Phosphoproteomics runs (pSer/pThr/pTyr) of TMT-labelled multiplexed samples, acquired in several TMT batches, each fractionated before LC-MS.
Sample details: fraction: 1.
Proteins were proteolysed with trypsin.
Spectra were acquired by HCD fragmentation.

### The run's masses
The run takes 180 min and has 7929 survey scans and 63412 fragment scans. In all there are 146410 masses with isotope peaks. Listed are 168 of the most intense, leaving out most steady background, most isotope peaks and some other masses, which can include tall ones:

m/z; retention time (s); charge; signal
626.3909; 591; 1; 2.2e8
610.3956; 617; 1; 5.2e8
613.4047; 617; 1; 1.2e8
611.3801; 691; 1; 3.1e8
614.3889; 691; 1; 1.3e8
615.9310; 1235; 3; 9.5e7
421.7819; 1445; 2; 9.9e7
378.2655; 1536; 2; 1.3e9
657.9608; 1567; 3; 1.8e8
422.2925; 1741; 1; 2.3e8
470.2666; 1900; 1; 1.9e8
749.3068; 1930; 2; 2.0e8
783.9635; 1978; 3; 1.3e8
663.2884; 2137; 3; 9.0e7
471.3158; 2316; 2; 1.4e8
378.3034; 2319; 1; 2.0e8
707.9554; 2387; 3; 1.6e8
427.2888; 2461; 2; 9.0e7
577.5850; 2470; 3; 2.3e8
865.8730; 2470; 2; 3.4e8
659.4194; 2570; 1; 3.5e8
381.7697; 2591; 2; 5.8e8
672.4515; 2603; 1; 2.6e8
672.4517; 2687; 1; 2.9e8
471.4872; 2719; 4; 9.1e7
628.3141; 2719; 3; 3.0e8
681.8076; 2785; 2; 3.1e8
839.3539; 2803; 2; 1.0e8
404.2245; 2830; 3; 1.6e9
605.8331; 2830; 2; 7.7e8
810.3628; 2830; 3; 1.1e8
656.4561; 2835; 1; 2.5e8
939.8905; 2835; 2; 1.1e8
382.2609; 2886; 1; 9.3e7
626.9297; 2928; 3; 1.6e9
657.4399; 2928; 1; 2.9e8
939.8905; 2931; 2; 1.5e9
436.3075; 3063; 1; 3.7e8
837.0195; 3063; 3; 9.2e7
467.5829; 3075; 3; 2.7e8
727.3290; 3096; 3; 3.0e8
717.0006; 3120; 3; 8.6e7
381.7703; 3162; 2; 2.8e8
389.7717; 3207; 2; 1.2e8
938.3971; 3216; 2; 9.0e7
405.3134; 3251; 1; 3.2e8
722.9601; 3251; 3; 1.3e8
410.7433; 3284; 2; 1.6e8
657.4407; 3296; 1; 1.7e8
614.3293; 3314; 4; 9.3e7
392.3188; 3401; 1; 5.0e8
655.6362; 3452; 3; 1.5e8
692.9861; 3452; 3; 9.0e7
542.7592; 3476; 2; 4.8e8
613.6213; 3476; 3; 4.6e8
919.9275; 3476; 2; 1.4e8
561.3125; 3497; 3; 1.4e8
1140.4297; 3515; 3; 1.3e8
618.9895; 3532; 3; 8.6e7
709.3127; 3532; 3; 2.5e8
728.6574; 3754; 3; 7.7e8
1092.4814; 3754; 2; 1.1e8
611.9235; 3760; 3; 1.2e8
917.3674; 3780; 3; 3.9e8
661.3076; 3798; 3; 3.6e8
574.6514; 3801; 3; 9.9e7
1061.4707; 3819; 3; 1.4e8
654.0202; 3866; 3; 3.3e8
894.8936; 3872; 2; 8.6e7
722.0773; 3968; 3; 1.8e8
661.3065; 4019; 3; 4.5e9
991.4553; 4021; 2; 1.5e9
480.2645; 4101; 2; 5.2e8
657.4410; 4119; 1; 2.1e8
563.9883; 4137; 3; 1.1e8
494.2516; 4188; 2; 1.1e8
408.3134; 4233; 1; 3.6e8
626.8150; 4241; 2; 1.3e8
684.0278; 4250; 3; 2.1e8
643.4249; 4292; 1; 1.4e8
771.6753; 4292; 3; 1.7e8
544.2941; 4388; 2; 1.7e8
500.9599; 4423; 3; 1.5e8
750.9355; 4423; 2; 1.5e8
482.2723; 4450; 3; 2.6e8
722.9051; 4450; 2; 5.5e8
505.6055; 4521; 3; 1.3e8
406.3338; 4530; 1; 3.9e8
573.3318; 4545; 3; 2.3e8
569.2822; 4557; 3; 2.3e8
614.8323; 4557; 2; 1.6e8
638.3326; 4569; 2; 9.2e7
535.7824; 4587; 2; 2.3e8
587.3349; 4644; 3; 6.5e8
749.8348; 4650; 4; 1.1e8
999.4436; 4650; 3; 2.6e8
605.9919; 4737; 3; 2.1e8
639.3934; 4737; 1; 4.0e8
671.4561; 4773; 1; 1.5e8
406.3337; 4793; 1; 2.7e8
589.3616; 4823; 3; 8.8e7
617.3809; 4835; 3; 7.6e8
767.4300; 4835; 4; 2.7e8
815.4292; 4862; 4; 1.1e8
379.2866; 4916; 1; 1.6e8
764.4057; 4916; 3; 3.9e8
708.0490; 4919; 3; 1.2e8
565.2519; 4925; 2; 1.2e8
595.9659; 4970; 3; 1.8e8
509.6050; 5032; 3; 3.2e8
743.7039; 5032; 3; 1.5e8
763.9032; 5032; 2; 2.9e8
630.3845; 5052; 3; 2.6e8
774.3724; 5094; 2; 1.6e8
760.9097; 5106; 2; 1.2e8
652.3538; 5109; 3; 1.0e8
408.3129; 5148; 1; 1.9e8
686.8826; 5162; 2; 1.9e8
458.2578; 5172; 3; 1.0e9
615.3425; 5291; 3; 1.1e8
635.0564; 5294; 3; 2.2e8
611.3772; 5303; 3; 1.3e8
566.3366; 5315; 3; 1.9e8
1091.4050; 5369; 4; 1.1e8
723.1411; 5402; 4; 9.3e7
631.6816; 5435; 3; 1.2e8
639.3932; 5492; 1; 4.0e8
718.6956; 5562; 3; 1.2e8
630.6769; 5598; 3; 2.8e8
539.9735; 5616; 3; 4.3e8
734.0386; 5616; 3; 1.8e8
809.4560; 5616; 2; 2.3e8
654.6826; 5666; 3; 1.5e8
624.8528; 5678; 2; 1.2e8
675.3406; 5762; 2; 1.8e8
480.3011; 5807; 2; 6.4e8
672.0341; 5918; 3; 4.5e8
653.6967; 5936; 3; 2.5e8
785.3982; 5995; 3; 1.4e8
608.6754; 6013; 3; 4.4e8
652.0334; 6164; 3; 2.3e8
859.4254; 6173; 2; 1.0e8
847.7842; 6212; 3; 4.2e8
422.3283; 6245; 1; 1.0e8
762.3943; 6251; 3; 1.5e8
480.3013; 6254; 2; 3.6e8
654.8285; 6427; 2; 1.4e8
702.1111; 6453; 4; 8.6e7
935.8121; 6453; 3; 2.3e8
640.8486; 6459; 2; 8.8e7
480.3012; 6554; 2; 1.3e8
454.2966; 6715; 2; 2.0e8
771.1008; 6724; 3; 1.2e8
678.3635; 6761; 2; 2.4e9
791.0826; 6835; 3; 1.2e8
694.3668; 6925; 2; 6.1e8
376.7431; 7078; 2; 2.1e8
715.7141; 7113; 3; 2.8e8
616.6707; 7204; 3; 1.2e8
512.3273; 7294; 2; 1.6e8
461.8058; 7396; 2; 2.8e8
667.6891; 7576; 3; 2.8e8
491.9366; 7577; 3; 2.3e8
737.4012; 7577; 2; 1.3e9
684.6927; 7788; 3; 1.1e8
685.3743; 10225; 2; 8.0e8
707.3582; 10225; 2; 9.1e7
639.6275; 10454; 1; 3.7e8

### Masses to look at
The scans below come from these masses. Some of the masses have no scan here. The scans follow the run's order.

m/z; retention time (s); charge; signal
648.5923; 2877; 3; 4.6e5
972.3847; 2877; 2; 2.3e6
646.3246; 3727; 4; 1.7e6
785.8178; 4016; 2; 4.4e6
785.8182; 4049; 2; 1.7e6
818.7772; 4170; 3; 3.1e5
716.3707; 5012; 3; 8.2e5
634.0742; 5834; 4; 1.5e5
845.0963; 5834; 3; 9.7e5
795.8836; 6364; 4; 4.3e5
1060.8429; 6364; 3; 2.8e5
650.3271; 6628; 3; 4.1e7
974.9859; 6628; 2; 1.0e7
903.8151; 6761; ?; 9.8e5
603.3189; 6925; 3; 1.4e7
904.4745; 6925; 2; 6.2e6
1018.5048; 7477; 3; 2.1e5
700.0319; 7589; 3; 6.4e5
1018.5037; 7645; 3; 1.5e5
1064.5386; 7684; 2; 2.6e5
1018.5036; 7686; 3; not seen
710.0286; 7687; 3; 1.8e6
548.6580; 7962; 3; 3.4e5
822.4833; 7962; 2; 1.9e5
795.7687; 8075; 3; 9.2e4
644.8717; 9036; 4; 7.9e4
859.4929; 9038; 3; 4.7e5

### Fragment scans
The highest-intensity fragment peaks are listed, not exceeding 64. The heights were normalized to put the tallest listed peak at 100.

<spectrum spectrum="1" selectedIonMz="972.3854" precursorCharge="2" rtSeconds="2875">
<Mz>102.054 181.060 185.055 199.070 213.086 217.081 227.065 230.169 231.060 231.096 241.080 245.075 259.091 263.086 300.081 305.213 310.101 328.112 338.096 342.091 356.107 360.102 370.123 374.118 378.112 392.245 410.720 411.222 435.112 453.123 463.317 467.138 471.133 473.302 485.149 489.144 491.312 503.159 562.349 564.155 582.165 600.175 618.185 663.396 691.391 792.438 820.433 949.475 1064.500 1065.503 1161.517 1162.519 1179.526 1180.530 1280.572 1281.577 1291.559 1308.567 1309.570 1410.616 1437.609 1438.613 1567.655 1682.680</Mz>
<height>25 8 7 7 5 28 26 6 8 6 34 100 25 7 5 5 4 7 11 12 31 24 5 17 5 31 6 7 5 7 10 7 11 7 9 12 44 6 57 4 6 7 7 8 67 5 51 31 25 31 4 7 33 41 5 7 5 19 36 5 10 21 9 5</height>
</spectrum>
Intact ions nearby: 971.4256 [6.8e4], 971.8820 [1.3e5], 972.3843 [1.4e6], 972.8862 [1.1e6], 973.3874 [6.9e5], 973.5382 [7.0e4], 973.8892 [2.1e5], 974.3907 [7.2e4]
Peak labels: 245.08 (y2-H2O), 691.39 (b4), 562.35 (b3), 820.43 (b5), 491.31 (b2), 1180.53 (b8+i), 241.08 (int. EE-H2O), 1179.53 (b8), 392.25 (b1), 1065.50 (b7+i), 356.11 (int. EED-H2O), 949.48 (b6), 1064.50 (b7), 259.09 (int. EE), 102.05 (Imm-E), 360.10 (y3-H2O), 1308.57 (b9), 374.12 (int. EED), 489.14 (y4-H2O), 1437.61 (b10), 463.32 (a2), 663.40 (a4), 231.06 (int. DD), 1281.58 (a9+i), 263.09 (y2), 473.30 (b2-H2O), 618.19 (y5-H2O), 503.16 (int. EEED), 231.10 (int. EE-CO), 305.21 (whole tag), 792.44 (a5), 1280.57 (a9), 378.11 (y3), 1161.52 (b8-H2O)
Top candidate: (tmtpro)-SVAEEEDDEEEDED
Estimated confidence: firm
Alternative assignments: none in contention

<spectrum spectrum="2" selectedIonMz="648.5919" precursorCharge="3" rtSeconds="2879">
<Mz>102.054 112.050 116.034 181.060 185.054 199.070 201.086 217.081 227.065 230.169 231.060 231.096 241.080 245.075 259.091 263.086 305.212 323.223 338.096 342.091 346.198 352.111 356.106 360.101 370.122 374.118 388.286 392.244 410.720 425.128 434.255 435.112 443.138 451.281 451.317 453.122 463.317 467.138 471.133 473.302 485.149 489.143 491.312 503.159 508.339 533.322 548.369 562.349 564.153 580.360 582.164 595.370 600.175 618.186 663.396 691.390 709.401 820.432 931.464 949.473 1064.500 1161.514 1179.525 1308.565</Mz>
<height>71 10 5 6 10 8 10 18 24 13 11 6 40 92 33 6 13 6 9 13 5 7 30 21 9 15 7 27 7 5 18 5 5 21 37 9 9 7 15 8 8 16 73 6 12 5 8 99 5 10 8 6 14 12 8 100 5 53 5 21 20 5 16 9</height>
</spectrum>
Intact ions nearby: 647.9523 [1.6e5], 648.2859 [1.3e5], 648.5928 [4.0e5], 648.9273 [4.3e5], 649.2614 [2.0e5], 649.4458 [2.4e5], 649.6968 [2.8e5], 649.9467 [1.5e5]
Same neutral mass as scan 1, at another charge and at about the same time. Recurring here: scan 1's b3, b4, b5, b6, b7, b8, b9 and y2.
Peak labels: 691.39 (b4), 562.35 (b3), 245.08 (y2-H2O), 491.31 (b2), 102.05 (Imm-E), 820.43 (b5), 241.08 (int. EE-H2O), 259.09 (int. EE), 356.11 (int. EED-H2O), 392.24 (b1), 360.10 (y3-H2O), 949.47 (b6), 1064.50 (b7), 1179.53 (b8), 489.14 (y4-H2O), 374.12 (int. EED), 305.21 (whole tag), 618.19 (y5-H2O), 231.06 (int. DD), 201.09 (int. AE), 1308.57 (b9), 463.32 (a2), 663.40 (a4), 473.30 (b2-H2O), 503.16 (int. EEED), 263.09 (y2), 231.10 (int. EE-CO), 1161.51 (b8-H2O), 116.03 (y1-H2O), 931.46 (b6-H2O)
Top candidate: (tmtpro)-SVAEEEDDEEEDED
Estimated confidence: firm
Alternative assignments: none in contention

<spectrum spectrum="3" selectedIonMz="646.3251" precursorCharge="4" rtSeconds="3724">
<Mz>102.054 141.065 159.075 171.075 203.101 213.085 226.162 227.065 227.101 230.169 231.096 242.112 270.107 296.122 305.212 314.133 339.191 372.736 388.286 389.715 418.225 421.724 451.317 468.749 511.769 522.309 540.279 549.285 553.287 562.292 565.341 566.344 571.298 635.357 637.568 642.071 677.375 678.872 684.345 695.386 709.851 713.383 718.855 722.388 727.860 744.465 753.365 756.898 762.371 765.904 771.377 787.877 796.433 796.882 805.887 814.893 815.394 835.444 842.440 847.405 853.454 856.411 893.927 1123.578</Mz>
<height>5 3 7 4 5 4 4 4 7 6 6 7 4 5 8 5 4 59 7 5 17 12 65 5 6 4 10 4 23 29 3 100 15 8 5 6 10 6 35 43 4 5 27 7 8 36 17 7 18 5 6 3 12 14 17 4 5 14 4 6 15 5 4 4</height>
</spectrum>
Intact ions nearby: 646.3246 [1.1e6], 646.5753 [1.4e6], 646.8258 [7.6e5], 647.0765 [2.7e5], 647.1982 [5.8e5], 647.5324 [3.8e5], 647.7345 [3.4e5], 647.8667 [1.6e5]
Peak labels: 566.34 (y2), 451.32 (y1), 372.74 (b4-H3PO4^2), 695.39 (y3), 744.47 (b4-H3PO4), 684.35 (b9^2), 562.29 (b7-H2O^2), 718.86 (b10-H2O^2), 762.37 (b11-H2O^2), 805.89 (b12-H2O^2), 418.23 (y5-H2O^2), 571.30 (b7^2), 853.45 (y5), 835.44 (y5-H2O), 796.43 (y4), 421.72 (b4^2), 677.38 (y3-H2O), 305.21 (whole tag), 727.86 (b10^2), 635.36 (b9-H3PO4^2), 722.39 (b11-H3PO4^2), 227.10 (int. PE), 159.08 (int. TG), 771.38 (b11^2), 511.77 (b6-H2O^2), 678.87 (b10-H3PO4^2), 231.10 (int. TE), 642.07 (p-NH3^4), 468.75 (y6-H2O^2), 856.41 (b13-H2O^2), 203.10 (int. TT), 296.12 (int. PES-H2O), 102.05 (Imm-E), 389.72 (y4-H2O^2), 765.90 (b12-H3PO4^2), 314.13 (int. PES), 815.39 (b12^2+i), 226.16 (y1^2), 522.31 (b7-H3PO4^2), 842.44 (b4), 339.19 (y3-H2O^2), 213.09 (int. TE-H2O), 1123.58 (b7-H2O), 893.93 (b14^2), 814.89 (b12^2), 141.07 (int. TG-H2O)
Top candidate: (tmtpro)-SRLT(ph)PTTPESSSTGTEDK(tmtpro)
Estimated confidence: fair
Alternative assignments: (tmtpro)-S(ph)RLTPTTPESSSTGTEDK(tmtpro) [speculative]

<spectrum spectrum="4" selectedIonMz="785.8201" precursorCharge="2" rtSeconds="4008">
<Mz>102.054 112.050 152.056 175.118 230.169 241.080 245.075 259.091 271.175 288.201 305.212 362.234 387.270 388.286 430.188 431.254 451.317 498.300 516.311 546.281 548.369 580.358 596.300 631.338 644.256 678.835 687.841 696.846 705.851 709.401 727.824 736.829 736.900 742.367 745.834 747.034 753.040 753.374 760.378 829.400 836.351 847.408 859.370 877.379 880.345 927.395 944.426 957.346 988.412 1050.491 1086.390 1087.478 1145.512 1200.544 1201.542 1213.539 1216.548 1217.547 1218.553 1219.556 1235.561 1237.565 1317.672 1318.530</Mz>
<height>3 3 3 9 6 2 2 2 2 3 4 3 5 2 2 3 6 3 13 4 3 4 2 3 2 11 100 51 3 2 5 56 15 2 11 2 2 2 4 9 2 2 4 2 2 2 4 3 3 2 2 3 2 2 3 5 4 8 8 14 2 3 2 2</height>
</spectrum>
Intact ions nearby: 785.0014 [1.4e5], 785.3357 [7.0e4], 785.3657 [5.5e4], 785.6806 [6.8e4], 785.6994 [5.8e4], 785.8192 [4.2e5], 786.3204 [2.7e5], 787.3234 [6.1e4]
Peak labels: 736.83 (p-H3PO4^2), 516.31 (y4), 175.12 (y1), 829.40 (y7-H3PO4), 387.27 (y3), 546.28 (b3-H3PO4), 305.21 (whole tag), 760.38 (y6), 944.43 (y8-H3PO4), 102.05 (Imm-E), 631.34 (y5), 431.25 (b2-H3PO4), 957.35 (b6-H3PO4), 498.30 (y4-H2O), 288.20 (y2), 362.23 (b1), 271.18 (y2-NH3), 644.26 (b3), 1086.39 (b7-H3PO4), 742.37 (y6-H2O)
Top candidate: (tmtpro)-GS(ph)DS(ph)EDEVLR
Estimated confidence: firm
Alternative assignments: none in contention

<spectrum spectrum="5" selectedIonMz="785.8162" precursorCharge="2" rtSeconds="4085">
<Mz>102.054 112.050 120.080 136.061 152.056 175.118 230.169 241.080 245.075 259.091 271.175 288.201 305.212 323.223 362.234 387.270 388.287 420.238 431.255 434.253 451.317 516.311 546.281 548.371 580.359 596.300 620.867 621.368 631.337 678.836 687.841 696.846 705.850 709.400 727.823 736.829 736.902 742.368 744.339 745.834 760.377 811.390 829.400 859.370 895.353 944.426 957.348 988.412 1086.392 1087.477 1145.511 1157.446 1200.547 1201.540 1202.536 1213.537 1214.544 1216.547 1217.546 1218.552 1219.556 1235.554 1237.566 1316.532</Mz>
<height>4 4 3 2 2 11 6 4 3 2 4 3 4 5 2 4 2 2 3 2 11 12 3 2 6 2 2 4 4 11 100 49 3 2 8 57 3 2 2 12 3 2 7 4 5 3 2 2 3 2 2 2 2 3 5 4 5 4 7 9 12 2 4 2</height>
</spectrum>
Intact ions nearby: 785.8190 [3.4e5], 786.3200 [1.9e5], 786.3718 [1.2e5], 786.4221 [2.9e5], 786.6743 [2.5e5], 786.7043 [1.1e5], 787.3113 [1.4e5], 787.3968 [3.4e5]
Same precursor as scan 4. Recurring here: scan 4's b1, y1, y2, y3, y4, y5 and y6.
Peak labels: 736.83 (p-H3PO4^2), 516.31 (y4), 175.12 (y1), 829.40 (y7-H3PO4), 387.27 (y3), 631.34 (y5), 102.05 (Imm-E), 305.21 (whole tag), 271.18 (y2-NH3), 546.28 (b3-H3PO4), 944.43 (y8-H3PO4), 288.20 (y2), 760.38 (y6), 431.26 (b2-H3PO4), 1086.39 (b7-H3PO4), 957.35 (b6-H3PO4), 742.37 (y6-H2O), 362.23 (b1)
Top candidate: (tmtpro)-GS(ph)DS(ph)EDEVLR
Estimated confidence: firm
Alternative assignments: none in contention

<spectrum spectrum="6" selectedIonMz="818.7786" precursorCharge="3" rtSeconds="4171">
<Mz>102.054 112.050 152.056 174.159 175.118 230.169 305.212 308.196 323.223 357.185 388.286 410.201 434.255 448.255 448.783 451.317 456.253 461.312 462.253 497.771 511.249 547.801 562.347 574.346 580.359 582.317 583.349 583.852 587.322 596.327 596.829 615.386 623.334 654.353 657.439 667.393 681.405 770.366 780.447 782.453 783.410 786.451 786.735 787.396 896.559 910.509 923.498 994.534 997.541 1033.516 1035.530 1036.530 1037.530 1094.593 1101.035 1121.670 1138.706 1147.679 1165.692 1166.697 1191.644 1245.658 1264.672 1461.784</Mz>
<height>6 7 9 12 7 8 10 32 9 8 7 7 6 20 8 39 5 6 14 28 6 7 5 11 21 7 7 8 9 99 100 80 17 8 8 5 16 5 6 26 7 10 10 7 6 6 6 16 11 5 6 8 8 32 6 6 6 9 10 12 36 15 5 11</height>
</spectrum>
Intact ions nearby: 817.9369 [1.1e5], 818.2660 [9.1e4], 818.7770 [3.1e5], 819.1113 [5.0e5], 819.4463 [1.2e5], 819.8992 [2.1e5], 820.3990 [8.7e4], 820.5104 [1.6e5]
Peak labels: 596.83 (y8^2+i), 596.33 (y8^2), 615.39 (b3-H3PO4), 451.32 (y1), 1191.64 (y8), 308.20 (b3-H3PO4^2), 1094.59 (y7), 497.77 (b6^2), 782.45 (y4), 580.36 (y2), 623.33 (b9-H2O^2), 994.53 (b6), 681.41 (y3), 1245.66 (b9-H2O), 462.25 (b5^2), 1166.70 (b9-H3PO4+i), 997.54 (y6), 1165.69 (b9-H3PO4), 305.21 (whole tag), 587.32 (y8-H2O^2), 448.78 (b6-H3PO4^2), 357.19 (b3^2), 583.85 (b9-H3PO4^2+i), 547.80 (y7^2), 410.20 (int. PPSQ), 583.35 (b9-H3PO4^2), 511.25 (int. PPSQT), 102.05 (Imm-E), 910.51 (y5), 896.56 (b6-H3PO4), 923.50 (b5), 461.31 (b1), 562.35 (y2-H2O)
Top candidate: (tmtpro)-RAT(ph)PLAPATPPSQTTEK(tmtpro)
Estimated confidence: firm
Alternative assignments: none in contention

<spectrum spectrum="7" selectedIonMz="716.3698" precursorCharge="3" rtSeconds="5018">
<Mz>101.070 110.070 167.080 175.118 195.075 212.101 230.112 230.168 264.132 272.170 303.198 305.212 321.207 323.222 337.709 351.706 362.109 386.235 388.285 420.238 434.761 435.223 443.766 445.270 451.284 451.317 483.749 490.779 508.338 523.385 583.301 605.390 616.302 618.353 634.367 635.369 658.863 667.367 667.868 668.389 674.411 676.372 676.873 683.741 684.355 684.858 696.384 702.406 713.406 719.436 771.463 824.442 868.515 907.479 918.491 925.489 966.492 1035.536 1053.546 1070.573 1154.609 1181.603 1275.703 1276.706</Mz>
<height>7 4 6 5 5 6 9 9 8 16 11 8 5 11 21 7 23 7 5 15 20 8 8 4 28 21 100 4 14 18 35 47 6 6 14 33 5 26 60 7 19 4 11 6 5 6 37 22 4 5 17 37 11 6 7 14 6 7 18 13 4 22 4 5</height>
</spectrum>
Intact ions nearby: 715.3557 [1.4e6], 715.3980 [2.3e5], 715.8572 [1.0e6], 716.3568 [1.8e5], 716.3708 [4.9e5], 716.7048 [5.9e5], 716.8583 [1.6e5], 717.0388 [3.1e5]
Peak labels: 483.75 (y6^2), 605.39 (y3), 696.38 (b3), 824.44 (b4), 583.30 (b2), 362.11 (int. PPS(ph)), 1181.60 (b7), 451.32 (y1), 337.71 (y4-H3PO4^2), 434.76 (y6-H3PO4^2), 674.41 (y4-H3PO4), 1053.55 (b6), 771.46 (y5-H3PO4), 420.24 (b1), 925.49 (b5), 508.34 (y2), 303.20 (y3^2), 868.52 (y6-H3PO4), 230.11 (int. QT), 435.22 (y5^2), 305.21 (whole tag), 101.07 (Imm-Q), 668.39 (a3), 386.24 (y5-H3PO4^2), 1035.54 (b6-H2O), 212.10 (int. QT-H2O), 966.49 (y6), 907.48 (b5-H2O)
Top candidate: (tmtpro)-DYLQTQQPPS(ph)PGK(tmtpro)
Estimated confidence: firm
Alternative assignments: none in contention

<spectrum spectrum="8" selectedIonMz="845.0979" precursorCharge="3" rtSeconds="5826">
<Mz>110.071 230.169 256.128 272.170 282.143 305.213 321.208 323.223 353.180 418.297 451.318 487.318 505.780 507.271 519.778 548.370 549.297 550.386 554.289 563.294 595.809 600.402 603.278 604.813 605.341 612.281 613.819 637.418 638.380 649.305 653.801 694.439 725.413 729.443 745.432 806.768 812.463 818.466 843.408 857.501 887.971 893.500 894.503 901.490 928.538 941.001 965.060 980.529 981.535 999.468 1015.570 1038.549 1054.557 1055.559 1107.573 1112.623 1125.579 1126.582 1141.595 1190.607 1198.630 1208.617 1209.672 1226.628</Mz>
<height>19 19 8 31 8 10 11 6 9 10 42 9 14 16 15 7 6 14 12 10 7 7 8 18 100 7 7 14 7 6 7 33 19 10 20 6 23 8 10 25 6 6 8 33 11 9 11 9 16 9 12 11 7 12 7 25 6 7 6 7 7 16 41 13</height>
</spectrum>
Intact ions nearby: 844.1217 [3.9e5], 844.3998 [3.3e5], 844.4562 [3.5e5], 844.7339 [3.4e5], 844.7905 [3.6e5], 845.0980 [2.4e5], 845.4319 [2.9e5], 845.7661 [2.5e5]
Peak labels: 605.34 (y9^2), 451.32 (y1), 1209.67 (y9), 694.44 (y4), 901.49 (b6-H3PO4), 1112.62 (y8), 857.50 (y5), 110.07 (Imm-H), 519.78 (b7-H3PO4^2), 550.39 (y2), 637.42 (y3), 1226.63 (b9-H3PO4), 1015.57 (y7), 1038.55 (b7-H3PO4), 928.54 (y6), 418.30 (b1), 305.21 (whole tag), 563.29 (b8-H3PO4^2), 729.44 (b4-H3PO4), 353.18 (int. PPSA), 999.47 (b6), 487.32 (b2-H3PO4), 256.13 (int. PSA), 603.28 (b8-H2O^2), 282.14 (int. PPS), 600.40 (b3-H3PO4), 612.28 (b8^2), 1126.58 (b8-H3PO4+i), 613.82 (b9-H3PO4^2), 653.80 (b9-H2O^2), 1125.58 (b8-H3PO4)
Top candidate: (tmtpro)-LS(ph)LEGDHSTPPSAYGSVK(tmtpro)
Estimated confidence: firm
Alternative assignments: none in contention

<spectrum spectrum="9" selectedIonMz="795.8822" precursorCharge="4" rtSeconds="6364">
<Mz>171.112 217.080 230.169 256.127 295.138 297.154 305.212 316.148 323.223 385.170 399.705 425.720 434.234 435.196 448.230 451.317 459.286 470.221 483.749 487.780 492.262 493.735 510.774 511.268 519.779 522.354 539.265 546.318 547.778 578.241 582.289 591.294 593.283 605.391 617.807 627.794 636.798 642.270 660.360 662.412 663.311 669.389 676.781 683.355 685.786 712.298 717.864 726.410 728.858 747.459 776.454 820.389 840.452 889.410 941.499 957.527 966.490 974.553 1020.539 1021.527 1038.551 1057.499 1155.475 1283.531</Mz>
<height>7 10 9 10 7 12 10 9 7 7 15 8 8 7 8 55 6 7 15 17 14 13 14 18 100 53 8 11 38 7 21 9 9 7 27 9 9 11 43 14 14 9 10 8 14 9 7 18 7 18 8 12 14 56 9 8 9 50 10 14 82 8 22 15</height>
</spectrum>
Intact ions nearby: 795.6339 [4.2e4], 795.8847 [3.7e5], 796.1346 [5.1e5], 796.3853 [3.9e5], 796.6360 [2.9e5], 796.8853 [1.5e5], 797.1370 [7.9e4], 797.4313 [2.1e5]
Peak labels: 519.78 (y7^2), 1038.55 (y7), 889.41 (b6-H3PO4), 451.32 (y1), 522.35 (y2), 974.55 (y7-CH4SO), 660.36 (b4), 1155.48 (b8), 726.41 (y4), 511.27 (y7-NH3^2), 487.78 (y7-CH4SO^2), 1283.53 (b9), 840.45 (y5), 662.41 (y4-CH4SO), 1021.53 (y7-NH3), 510.77 (y7-H2O^2), 820.39 (b5), 297.15 (int. PAQ), 546.32 (b3), 217.08 (int. SE), 305.21 (whole tag), 1020.54 (y7-H2O), 669.39 (y3), 316.15 (int. SEV), 941.50 (y6), 1057.50 (b8-H3PO4), 776.45 (y5-CH4SO), 605.39 (y3-CH4SO), 459.29 (b2)
Top candidate: (tmtpro)-PGSNC(cam)S(ph)PAQSALSEVSSVPTNGM(ox)AK(tmtpro)
Estimated confidence: firm
Alternative assignments: none in contention

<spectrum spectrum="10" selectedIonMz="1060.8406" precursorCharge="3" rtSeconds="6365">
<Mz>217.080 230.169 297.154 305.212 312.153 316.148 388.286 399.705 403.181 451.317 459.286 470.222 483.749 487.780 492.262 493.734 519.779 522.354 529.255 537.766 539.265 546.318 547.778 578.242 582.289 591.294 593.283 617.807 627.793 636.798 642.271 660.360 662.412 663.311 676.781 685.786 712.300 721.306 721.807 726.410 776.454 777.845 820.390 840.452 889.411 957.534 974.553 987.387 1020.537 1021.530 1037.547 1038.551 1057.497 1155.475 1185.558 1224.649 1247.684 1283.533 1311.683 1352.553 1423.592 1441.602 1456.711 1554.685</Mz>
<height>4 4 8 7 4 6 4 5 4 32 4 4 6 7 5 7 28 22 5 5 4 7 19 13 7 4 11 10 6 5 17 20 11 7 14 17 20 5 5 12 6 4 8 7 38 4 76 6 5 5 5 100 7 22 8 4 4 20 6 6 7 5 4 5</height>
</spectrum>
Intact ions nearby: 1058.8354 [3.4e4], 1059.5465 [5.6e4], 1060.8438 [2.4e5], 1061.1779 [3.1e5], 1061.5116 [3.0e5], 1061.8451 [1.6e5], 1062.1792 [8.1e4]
The same neutral mass as scan 9, in a different charge state and at about the same time. Recurring here: that scan's b8, b9, y1, y2, y4, y5, y7 and y7^2.
Peak labels: 1038.55 (y7), 974.55 (y7-CH4SO), 889.41 (b6-H3PO4), 451.32 (y1), 519.78 (y7^2), 522.35 (y2), 1155.48 (b8), 660.36 (b4), 1283.53 (b9), 726.41 (y4), 662.41 (y4-CH4SO), 820.39 (b5), 297.15 (int. PAQ), 1185.56 (b9-H3PO4), 840.45 (y5), 546.32 (b3), 305.21 (whole tag), 1423.59 (b11-H2O), 487.78 (y7-CH4SO^2), 1057.50 (b8-H3PO4), 987.39 (b6), 1311.68 (y10), 776.45 (y5-CH4SO), 316.15 (int. SEV), 1352.55 (b10-H2O), 1441.60 (b11), 1021.53 (y7-NH3), 1020.54 (y7-H2O), 1554.69 (b12), 1247.68 (y10-CH4SO), 459.29 (b2), 1456.71 (b12-H3PO4), 403.18 (int. SEVS), 217.08 (int. SE), 1224.65 (y9)
Top candidate: (tmtpro)-PGSNC(cam)S(ph)PAQSALSEVSSVPTNGM(ox)AK(tmtpro)
Estimated confidence: firm
Alternative assignments: none in contention

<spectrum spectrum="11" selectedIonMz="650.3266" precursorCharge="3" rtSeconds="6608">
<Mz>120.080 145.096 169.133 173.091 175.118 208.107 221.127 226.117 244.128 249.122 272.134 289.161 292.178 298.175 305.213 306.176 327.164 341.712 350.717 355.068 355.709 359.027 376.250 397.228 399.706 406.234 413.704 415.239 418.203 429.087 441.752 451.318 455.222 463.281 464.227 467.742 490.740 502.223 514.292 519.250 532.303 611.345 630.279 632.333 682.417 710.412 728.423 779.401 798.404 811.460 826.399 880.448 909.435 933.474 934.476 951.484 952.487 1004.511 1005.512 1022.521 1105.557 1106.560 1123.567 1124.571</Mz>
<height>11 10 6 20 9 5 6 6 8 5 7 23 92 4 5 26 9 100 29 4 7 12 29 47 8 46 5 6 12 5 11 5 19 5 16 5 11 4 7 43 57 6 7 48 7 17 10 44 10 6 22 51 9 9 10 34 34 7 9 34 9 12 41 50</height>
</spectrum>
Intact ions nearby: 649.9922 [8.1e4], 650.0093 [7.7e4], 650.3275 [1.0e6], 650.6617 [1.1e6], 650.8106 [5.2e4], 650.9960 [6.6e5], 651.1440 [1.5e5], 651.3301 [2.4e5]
Peak labels: 532.30 (b3-H3PO4), 880.45 (y7), 1124.57 (y10+i), 632.33 (y5), 779.40 (y6), 519.25 (y4), 1123.57 (y10), 952.49 (y8+i), 951.48 (y8), 1022.52 (y9), 376.25 (b1), 289.16 (y2), 826.40 (b5), 173.09 (int. TA), 418.20 (y3), 1106.56 (y10-H2O+i), 120.08 (Imm-F), 145.10 (int. TA-CO), 728.42 (b5-H3PO4), 798.40 (a5), 934.48 (y8-H2O+i), 909.44 (b6-H2O), 1105.56 (y10-H2O), 175.12 (y1), 1005.51 (y9-H2O+i), 933.47 (y8-H2O), 244.13 (int. TAA), 1004.51 (y9-H2O), 630.28 (b3), 272.13 (y2-NH3), 221.13 (int. TF-CO), 226.12 (int. TAA-H2O), 463.28 (b2), 249.12 (int. TF), 305.21 (whole tag), 502.22 (y4-NH3), 298.18 (int. PVT)
Top candidate: (tmtpro)-ASS(ph)PVTAATFITENR
Estimated confidence: firm
Alternative assignments: none in contention

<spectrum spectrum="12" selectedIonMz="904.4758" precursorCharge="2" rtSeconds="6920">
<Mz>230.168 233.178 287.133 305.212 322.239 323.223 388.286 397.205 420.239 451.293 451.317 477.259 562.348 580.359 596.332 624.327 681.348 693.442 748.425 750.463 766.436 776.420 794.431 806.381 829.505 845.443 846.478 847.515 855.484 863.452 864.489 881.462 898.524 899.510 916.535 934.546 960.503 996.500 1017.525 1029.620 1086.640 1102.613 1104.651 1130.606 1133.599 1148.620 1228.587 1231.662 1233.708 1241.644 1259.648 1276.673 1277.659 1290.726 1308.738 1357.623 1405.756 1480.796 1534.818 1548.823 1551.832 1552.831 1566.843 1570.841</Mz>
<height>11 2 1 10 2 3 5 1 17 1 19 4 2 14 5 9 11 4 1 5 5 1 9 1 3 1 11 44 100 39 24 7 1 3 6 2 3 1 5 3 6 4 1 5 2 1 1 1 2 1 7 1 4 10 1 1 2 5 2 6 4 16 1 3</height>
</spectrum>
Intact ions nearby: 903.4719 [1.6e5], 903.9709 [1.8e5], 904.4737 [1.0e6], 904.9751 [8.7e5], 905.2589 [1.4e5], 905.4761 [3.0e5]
Peak labels: 855.48 (p-H3PO4^2), 847.52 (y5), 863.45 (b6-H3PO4), 451.32 (y1), 420.24 (b1), 580.36 (y2), 681.35 (b4), 1290.73 (y10-H3PO4), 305.21 (whole tag), 794.43 (b5), 624.33 (b3), 1259.65 (b10-H3PO4), 916.54 (y6-H3PO4), 1086.64 (y8-H3PO4), 596.33 (a3), 766.44 (a5), 1130.61 (b9-H3PO4), 750.46 (y4), 1017.53 (b8-H3PO4), 477.26 (b2), 693.44 (y3), 1029.62 (y7-H3PO4), 960.50 (b7-H3PO4), 829.51 (y5-H2O), 562.35 (y2-H2O), 1233.71 (y9-H3PO4), 776.42 (b5-H2O), 1357.62 (b10), 996.50 (y6-H2O), 1228.59 (b9), 397.21 (int. PGIE)
Top candidate: (tmtpro)-DGFGLS(ph)PGIEK(tmtpro)
Estimated confidence: firm
Alternative assignments: none in contention

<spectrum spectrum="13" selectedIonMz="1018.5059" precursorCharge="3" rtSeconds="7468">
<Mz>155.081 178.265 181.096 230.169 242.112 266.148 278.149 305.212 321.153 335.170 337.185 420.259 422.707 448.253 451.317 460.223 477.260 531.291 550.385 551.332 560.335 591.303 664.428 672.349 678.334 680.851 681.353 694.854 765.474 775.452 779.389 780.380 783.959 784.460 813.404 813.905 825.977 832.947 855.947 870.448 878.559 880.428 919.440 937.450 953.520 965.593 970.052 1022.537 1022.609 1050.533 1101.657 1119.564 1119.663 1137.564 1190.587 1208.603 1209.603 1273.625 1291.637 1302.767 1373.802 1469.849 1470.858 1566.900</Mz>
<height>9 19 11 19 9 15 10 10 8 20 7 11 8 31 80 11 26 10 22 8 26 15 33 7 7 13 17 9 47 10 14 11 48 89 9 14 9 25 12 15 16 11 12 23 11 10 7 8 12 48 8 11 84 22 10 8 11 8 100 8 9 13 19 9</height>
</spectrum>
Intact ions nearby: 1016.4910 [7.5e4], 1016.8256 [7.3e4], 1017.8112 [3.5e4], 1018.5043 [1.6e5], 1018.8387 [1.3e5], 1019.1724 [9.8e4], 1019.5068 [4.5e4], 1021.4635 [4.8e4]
Peak labels: 1291.64 (b12-H3PO4), 784.46 (y13-H3PO4^2+i), 1119.66 (y8), 451.32 (y1), 783.96 (y13-H3PO4^2), 1050.53 (b9), 765.47 (y4), 664.43 (y3), 477.26 (b2), 560.34 (y8^2), 832.95 (y13^2), 937.45 (b8), 1137.56 (b10), 550.39 (y2), 1470.86 (y12-H3PO4+i), 878.56 (y5), 591.30 (b4), 266.15 (int. PPA), 779.39 (b6), 1469.85 (y12-H3PO4), 919.44 (b8-H2O), 1022.61 (y7), 1119.56 (b10-H2O), 880.43 (b7), 965.59 (y6), 1190.59 (b11-H2O), 305.21 (whole tag), 242.11 (int. PGS), 1566.90 (y13-H3PO4), 155.08 (int. PG), 1101.66 (y8-H2O), 1022.54 (a9), 1208.60 (b11), 551.33 (y8-H2O^2), 678.33 (b5)
Top candidate: (tmtpro)-GDGGSTTGLSAT(ph)PPAS(ph)LPGSLTNVK(tmtpro)
Estimated confidence: firm
Alternative assignments: none in contention

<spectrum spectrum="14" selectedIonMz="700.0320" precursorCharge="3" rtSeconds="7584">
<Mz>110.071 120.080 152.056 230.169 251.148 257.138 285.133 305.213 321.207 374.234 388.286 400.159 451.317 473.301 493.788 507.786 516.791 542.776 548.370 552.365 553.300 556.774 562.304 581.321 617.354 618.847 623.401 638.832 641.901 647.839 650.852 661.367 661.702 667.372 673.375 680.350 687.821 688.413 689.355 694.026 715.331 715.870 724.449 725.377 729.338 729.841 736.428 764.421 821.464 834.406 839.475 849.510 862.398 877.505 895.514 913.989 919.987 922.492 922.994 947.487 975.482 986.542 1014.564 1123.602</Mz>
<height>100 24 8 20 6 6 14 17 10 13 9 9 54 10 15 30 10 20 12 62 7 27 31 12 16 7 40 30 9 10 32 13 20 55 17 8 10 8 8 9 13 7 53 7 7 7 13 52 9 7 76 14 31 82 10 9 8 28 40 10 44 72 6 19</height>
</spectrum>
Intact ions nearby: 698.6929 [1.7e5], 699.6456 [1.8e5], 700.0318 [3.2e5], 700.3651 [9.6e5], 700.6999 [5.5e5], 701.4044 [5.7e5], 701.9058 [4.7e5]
Peak labels: 110.07 (Imm-H), 877.51 (b6-H3PO4), 839.48 (y5), 986.54 (y6), 552.37 (y2), 667.37 (p-H3PO4^3), 451.32 (y1), 724.45 (y4), 975.48 (b6), 623.40 (y3), 562.30 (y7^2), 862.40 (b5), 507.79 (b7-H3PO4^2), 638.83 (b9-H3PO4^2), 556.77 (b7^2), 120.08 (Imm-F), 1123.60 (y7), 305.21 (whole tag), 617.35 (b4-H3PO4), 285.13 (int. HF), 715.33 (b4), 581.32 (b8-H3PO4^2), 473.30 (b2-H3PO4), 947.49 (a6), 687.82 (b9^2), 694.03 (p-H2O^3), 400.16 (int. HFD), 821.46 (y5-H2O), 689.36 (b10-H3PO4^2), 553.30 (y7-H2O^2), 618.85 (y8^2), 729.84 (b10-H2O^2+i), 834.41 (a5), 729.34 (b10-H2O^2), 257.14 (int. HF-CO), 251.15 (int. LH), 1014.56 (b7-H3PO4)
Top candidate: (tmtpro)-S(ph)VSGFLHFDTATK(tmtpro)
Estimated confidence: good
Alternative assignments: none in contention

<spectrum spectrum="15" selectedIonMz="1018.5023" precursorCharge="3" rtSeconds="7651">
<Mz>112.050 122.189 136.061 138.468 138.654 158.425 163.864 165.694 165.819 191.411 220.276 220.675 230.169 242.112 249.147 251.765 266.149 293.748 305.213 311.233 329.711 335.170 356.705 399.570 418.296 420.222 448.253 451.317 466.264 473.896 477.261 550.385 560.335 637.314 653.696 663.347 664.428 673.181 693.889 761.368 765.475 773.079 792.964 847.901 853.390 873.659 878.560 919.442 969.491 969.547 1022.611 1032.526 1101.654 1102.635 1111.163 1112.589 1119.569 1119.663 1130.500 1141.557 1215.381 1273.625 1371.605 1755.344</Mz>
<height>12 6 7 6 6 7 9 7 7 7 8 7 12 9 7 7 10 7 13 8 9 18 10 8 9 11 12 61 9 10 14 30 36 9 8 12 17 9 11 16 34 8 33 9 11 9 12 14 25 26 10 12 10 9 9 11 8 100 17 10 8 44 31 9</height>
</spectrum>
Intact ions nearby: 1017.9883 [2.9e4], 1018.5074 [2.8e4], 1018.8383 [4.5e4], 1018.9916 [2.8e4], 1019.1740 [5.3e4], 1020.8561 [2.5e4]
Peak labels: 1119.66 (y8), 451.32 (y1), 560.34 (y8^2), 765.48 (y4), 792.96 (y13^2), 1371.61 (b12-H3PO4), 550.39 (y2), 1130.50 (b9), 664.43 (y3), 761.37 (b6-H3PO4), 477.26 (b2), 919.44 (b8-H3PO4), 305.21 (whole tag), 1032.53 (b9-H3PO4), 878.56 (y5), 266.15 (int. PPA), 1101.65 (y8-H2O), 1022.61 (y7), 466.26 (int. PPASL), 1102.64 (y8-NH3), 242.11 (int. PGS)
Top candidate: (tmtpro)-GDGGS(ph)TTGLSAT(ph)PPASLPGSLTNVK(tmtpro)
Estimated confidence: tentative
Alternative assignments: (tmtpro)-GDGGST(ph)TGLSAT(ph)PPASLPGSLTNVK(tmtpro) [speculative]; (tmtpro)-GDGGSTT(ph)GLSAT(ph)PPASLPGSLTNVK(tmtpro) [speculative]

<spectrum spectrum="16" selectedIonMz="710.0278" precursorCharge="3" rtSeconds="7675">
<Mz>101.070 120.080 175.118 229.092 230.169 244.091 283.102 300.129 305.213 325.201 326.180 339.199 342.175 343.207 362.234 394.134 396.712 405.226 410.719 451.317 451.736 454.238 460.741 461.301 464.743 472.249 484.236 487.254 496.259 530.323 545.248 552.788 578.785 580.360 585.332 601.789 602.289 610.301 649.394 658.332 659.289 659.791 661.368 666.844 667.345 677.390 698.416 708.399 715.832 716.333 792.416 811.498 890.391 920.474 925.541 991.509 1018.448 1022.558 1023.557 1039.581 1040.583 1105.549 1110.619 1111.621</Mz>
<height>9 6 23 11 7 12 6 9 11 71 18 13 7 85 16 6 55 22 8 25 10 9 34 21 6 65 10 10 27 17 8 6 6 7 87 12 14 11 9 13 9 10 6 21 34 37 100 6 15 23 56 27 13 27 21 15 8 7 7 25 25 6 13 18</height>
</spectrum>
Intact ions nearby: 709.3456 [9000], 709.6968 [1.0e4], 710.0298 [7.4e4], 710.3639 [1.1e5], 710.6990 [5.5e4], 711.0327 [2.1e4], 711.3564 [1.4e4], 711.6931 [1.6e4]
Peak labels: 698.42 (y6), 585.33 (y5), 343.21 (y3), 472.25 (y4), 792.42 (b5-H3PO4), 677.39 (b4-H3PO4), 920.47 (b6-H3PO4), 811.50 (y7), 1040.58 (y9+i), 1039.58 (y9), 175.12 (y1), 925.54 (y8), 461.30 (b2), 326.18 (y3-NH3), 1111.62 (y10+i), 530.32 (b3-H3PO4), 362.23 (b1), 991.51 (b7-H3PO4), 1110.62 (y10), 890.39 (b5), 244.09 (int. DQ), 305.21 (whole tag), 229.09 (int. NN), 101.07 (Imm-Q), 454.24 (y4-H2O), 300.13 (int. ANN), 1018.45 (b6), 1023.56 (y9-NH3+i), 1022.56 (y9-NH3), 342.18 (int. NNL), 120.08 (Imm-F), 1105.55 (b8-H3PO4)
Top candidate: (tmtpro)-GVS(ph)FDQANNLLIEPAR
Estimated confidence: firm
Alternative assignments: none in contention

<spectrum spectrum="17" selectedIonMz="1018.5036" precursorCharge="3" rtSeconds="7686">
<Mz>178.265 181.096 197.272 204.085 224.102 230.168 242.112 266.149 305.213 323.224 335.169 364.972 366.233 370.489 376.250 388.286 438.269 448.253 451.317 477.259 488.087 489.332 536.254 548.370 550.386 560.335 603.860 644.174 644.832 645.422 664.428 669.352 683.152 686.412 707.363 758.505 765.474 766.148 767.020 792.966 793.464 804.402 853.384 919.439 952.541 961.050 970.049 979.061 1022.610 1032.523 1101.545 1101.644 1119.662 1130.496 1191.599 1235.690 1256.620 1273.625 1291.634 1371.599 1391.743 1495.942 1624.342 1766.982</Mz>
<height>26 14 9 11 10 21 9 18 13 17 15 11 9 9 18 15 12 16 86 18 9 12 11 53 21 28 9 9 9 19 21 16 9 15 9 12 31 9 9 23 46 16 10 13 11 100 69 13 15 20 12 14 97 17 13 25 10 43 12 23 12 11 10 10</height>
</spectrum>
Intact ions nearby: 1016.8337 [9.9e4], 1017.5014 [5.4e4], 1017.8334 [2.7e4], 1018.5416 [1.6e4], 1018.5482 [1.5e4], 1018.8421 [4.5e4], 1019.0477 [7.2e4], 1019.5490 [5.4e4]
Peak labels: 1119.66 (y8), 451.32 (y1), 970.05 (y17-H3PO4^2), 765.47 (y4), 560.34 (y8^2), 792.97 (y13^2), 1371.60 (b12-H3PO4), 550.39 (y2), 664.43 (y3), 1032.52 (b9-H3PO4), 266.15 (int. PPA), 477.26 (b2), 1130.50 (b9), 1022.61 (y7), 1101.64 (y8-H2O), 919.44 (b8-H3PO4), 305.21 (whole tag), 224.10 (int. PGS-H2O), 242.11 (int. PGS)
Top candidate: (tmtpro)-GDGGS(ph)TTGLSAT(ph)PPASLPGSLTNVK(tmtpro)
Estimated confidence: speculative
Alternative assignments: (tmtpro)-GDGGSTT(ph)GLSAT(ph)PPASLPGSLTNVK(tmtpro) [speculative]; (tmtpro)-GDGGST(ph)TGLSAT(ph)PPASLPGSLTNVK(tmtpro) [speculative]; (tmtpro)-GDGGS(ph)TTGLS(ph)ATPPASLPGSLTNVK(tmtpro) [speculative]

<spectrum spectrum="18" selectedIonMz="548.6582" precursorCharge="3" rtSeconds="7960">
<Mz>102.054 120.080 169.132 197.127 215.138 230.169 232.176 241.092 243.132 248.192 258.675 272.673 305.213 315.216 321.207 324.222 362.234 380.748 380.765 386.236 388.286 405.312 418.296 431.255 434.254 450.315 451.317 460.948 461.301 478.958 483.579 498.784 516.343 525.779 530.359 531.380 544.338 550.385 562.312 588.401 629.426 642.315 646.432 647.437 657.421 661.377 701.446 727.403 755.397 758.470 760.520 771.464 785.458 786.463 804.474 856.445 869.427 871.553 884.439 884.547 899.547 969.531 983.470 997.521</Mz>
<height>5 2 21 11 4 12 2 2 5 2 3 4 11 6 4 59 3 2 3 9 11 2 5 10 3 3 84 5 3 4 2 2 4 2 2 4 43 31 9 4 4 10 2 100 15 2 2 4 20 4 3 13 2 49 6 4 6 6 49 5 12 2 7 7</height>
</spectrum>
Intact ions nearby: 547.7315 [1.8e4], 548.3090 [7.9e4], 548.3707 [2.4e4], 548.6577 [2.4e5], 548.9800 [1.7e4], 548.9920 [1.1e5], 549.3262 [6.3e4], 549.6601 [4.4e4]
Peak labels: 647.44 (y3), 451.32 (y1), 324.22 (y3^2), 786.46 (b5-H3PO4), 884.44 (b5), 550.39 (y2), 169.13 (int. PV-CO), 899.55 (b6-H3PO4), 305.21 (whole tag), 197.13 (int. PV), 997.52 (b6), 418.30 (b1), 102.05 (Imm-E), 856.45 (a5), 629.43 (y3-H2O), 380.77 (y4^2), 760.52 (y4), 969.53 (a6)
Top candidate: (tmtpro)-LEAVS(ph)LPVK(tmtpro)
Estimated confidence: firm
Alternative assignments: none in contention

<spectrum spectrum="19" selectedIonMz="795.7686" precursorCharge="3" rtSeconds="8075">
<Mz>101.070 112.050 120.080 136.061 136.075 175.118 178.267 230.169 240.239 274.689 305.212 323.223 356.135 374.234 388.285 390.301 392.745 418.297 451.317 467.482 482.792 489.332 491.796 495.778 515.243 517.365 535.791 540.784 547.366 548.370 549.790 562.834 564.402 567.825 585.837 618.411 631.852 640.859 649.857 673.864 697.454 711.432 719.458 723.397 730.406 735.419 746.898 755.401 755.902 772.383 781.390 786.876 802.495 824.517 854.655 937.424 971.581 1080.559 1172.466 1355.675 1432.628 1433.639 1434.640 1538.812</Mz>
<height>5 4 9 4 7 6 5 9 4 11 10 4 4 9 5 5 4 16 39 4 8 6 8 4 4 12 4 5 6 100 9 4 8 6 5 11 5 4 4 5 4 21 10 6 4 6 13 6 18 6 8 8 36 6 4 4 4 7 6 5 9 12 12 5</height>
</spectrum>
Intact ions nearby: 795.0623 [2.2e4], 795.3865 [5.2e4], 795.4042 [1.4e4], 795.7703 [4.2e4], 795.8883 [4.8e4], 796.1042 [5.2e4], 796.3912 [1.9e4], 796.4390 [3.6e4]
Peak labels: 548.37 (y2), 451.32 (y1), 802.50 (b5-H3PO4), 711.43 (y3), 418.30 (b1), 517.37 (b2), 274.69 (y2^2), 618.41 (b3), 305.21 (whole tag), 719.46 (b4), 120.08 (Imm-F), 1080.56 (b7-H2O), 136.08 (Imm-Y), 824.52 (y4), 101.07 (Imm-Q), 390.30 (a1), 971.58 (y5), 515.24 (int. PTSTQ)
Top candidate: (tmtpro)-LVTTT(ph)PTSTQFLYPK(tmtpro)
Estimated confidence: good
Alternative assignments: none in contention

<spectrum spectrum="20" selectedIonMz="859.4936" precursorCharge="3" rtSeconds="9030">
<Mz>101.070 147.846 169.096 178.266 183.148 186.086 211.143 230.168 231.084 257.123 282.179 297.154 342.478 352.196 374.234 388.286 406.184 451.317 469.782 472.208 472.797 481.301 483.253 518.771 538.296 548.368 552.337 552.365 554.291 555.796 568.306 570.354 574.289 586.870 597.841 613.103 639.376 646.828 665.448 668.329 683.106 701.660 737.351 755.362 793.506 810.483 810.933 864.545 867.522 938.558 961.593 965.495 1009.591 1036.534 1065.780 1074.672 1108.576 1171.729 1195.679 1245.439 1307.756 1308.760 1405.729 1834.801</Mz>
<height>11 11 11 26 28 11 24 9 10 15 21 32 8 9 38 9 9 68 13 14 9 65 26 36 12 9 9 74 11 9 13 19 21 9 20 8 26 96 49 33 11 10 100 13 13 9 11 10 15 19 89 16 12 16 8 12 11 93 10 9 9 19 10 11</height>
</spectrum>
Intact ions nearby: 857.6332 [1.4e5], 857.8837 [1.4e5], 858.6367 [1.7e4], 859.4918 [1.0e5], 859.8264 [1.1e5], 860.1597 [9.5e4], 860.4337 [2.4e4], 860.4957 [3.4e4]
Peak labels: 737.35 (b4-H2O), 1171.73 (y8), 961.59 (y6), 552.37 (y2), 451.32 (y1), 481.30 (y6^2), 665.45 (y3), 668.33 (b3), 297.15 (int. PAQ), 183.15 (int. PL-CO), 211.14 (int. PL), 282.18 (int. PLA), 570.35 (b3-H3PO4), 938.56 (b7-H3PO4), 965.50 (b6), 1036.53 (b7), 257.12 (int. AQG), 867.52 (b6-H3PO4), 472.21 (b1), 755.36 (b4), 793.51 (y4), 538.30 (int. PLAAQG), 1009.59 (b8-H3PO4), 1074.67 (y7), 169.10 (int. PA), 186.09 (int. QG), 101.07 (Imm-Q), 1405.73 (b11), 864.55 (y5), 1307.76 (b11-H3PO4)
Top candidate: (tmtpro)-S(ph)PVSPLAAQGIPLPAQLTK(tmtpro)
Estimated confidence: firm
Alternative assignments: none in contention

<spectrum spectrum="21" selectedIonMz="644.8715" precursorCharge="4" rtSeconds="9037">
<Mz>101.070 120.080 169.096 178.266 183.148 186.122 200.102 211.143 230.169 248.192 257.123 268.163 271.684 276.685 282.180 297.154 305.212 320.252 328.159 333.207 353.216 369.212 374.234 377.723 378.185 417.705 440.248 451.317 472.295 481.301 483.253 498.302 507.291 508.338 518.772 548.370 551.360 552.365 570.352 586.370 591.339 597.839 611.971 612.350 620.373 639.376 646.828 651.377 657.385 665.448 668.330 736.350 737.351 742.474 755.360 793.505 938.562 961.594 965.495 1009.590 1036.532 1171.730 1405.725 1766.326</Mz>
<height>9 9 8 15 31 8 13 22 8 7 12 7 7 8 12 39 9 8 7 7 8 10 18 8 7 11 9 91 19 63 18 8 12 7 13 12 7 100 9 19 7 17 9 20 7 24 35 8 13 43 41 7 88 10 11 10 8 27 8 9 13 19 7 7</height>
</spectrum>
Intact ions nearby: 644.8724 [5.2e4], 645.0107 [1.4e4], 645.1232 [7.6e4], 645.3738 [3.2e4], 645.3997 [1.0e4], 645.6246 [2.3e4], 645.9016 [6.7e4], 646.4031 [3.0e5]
The same neutral mass as scan 20, in a different charge state and at about the same time. Shared peaks include scan 20's b11, y1, y2, y3, y4, y6, y6^2 and y8.
Peak labels: 552.37 (y2), 451.32 (y1), 737.35 (b4-H2O), 481.30 (y6^2), 665.45 (y3), 668.33 (b3), 297.15 (int. PAQ), 183.15 (int. PL-CO), 961.59 (y6), 211.14 (int. PL), 586.37 (y8^2), 472.30 (y6-H2O^2), 1171.73 (y8), 200.10 (int. AQ), 1036.53 (b7), 657.39 (b4-H3PO4), 282.18 (int. PLA), 257.12 (int. AQG), 507.29 (int. PLPAQ), 755.36 (b4), 793.51 (y4), 369.21 (int. SPLA), 305.21 (whole tag), 1009.59 (b8-H3PO4), 570.35 (b3-H3PO4), 101.07 (Imm-Q), 276.69 (y2^2), 353.22 (int. PLAA), 965.50 (b6), 169.10 (int. PA), 938.56 (b7-H3PO4), 328.16 (int. AAQG), 268.16 (int. GIP), 620.37 (p-H3PO4^4), 1405.73 (b11)
Top candidate: (tmtpro)-S(ph)PVSPLAAQGIPLPAQLTK(tmtpro)
Estimated confidence: firm
Alternative assignments: none in contention

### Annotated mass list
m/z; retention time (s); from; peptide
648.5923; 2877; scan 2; (tmtpro)-SVAEEEDDEEEDED
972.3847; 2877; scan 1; (tmtpro)-SVAEEEDDEEEDED
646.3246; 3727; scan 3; (tmtpro)-SRLT(ph)PTTPESSSTGTEDK(tmtpro) (site uncertain)
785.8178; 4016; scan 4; (tmtpro)-GS(ph)DS(ph)EDEVLR
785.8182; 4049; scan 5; (tmtpro)-GS(ph)DS(ph)EDEVLR
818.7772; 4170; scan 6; (tmtpro)-RAT(ph)PLAPATPPSQTTEK(tmtpro)
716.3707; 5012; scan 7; (tmtpro)-DYLQTQQPPS(ph)PGK(tmtpro)
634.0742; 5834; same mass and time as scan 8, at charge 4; (tmtpro)-LS(ph)LEGDHSTPPSAYGSVK(tmtpro)
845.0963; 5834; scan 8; (tmtpro)-LS(ph)LEGDHSTPPSAYGSVK(tmtpro)
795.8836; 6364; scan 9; (tmtpro)-PGSNC(cam)S(ph)PAQSALSEVSSVPTNGM(ox)AK(tmtpro)
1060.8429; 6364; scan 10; (tmtpro)-PGSNC(cam)S(ph)PAQSALSEVSSVPTNGM(ox)AK(tmtpro)
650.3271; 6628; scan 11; (tmtpro)-ASS(ph)PVTAATFITENR
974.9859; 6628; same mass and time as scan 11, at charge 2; (tmtpro)-ASS(ph)PVTAATFITENR
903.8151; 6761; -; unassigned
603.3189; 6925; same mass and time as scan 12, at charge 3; (tmtpro)-DGFGLS(ph)PGIEK(tmtpro)
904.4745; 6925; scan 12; (tmtpro)-DGFGLS(ph)PGIEK(tmtpro)
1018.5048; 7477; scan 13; (tmtpro)-GDGGSTTGLSAT(ph)PPAS(ph)LPGSLTNVK(tmtpro)
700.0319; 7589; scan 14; (tmtpro)-S(ph)VSGFLHFDTATK(tmtpro)
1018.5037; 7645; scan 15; (tmtpro)-GDGGS(ph)TTGLSAT(ph)PPASLPGSLTNVK(tmtpro) (site uncertain)
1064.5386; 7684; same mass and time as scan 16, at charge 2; (tmtpro)-GVS(ph)FDQANNLLIEPAR
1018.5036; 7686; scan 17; (tmtpro)-GDGGS(ph)TTGLSAT(ph)PPASLPGSLTNVK(tmtpro) (only a guess)
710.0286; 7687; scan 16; (tmtpro)-GVS(ph)FDQANNLLIEPAR
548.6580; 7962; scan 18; (tmtpro)-LEAVS(ph)LPVK(tmtpro)
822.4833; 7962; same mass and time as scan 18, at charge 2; (tmtpro)-LEAVS(ph)LPVK(tmtpro)
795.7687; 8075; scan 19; (tmtpro)-LVTTT(ph)PTSTQFLYPK(tmtpro)
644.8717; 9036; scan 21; (tmtpro)-S(ph)PVSPLAAQGIPLPAQLTK(tmtpro)
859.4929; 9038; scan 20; (tmtpro)-S(ph)PVSPLAAQGIPLPAQLTK(tmtpro)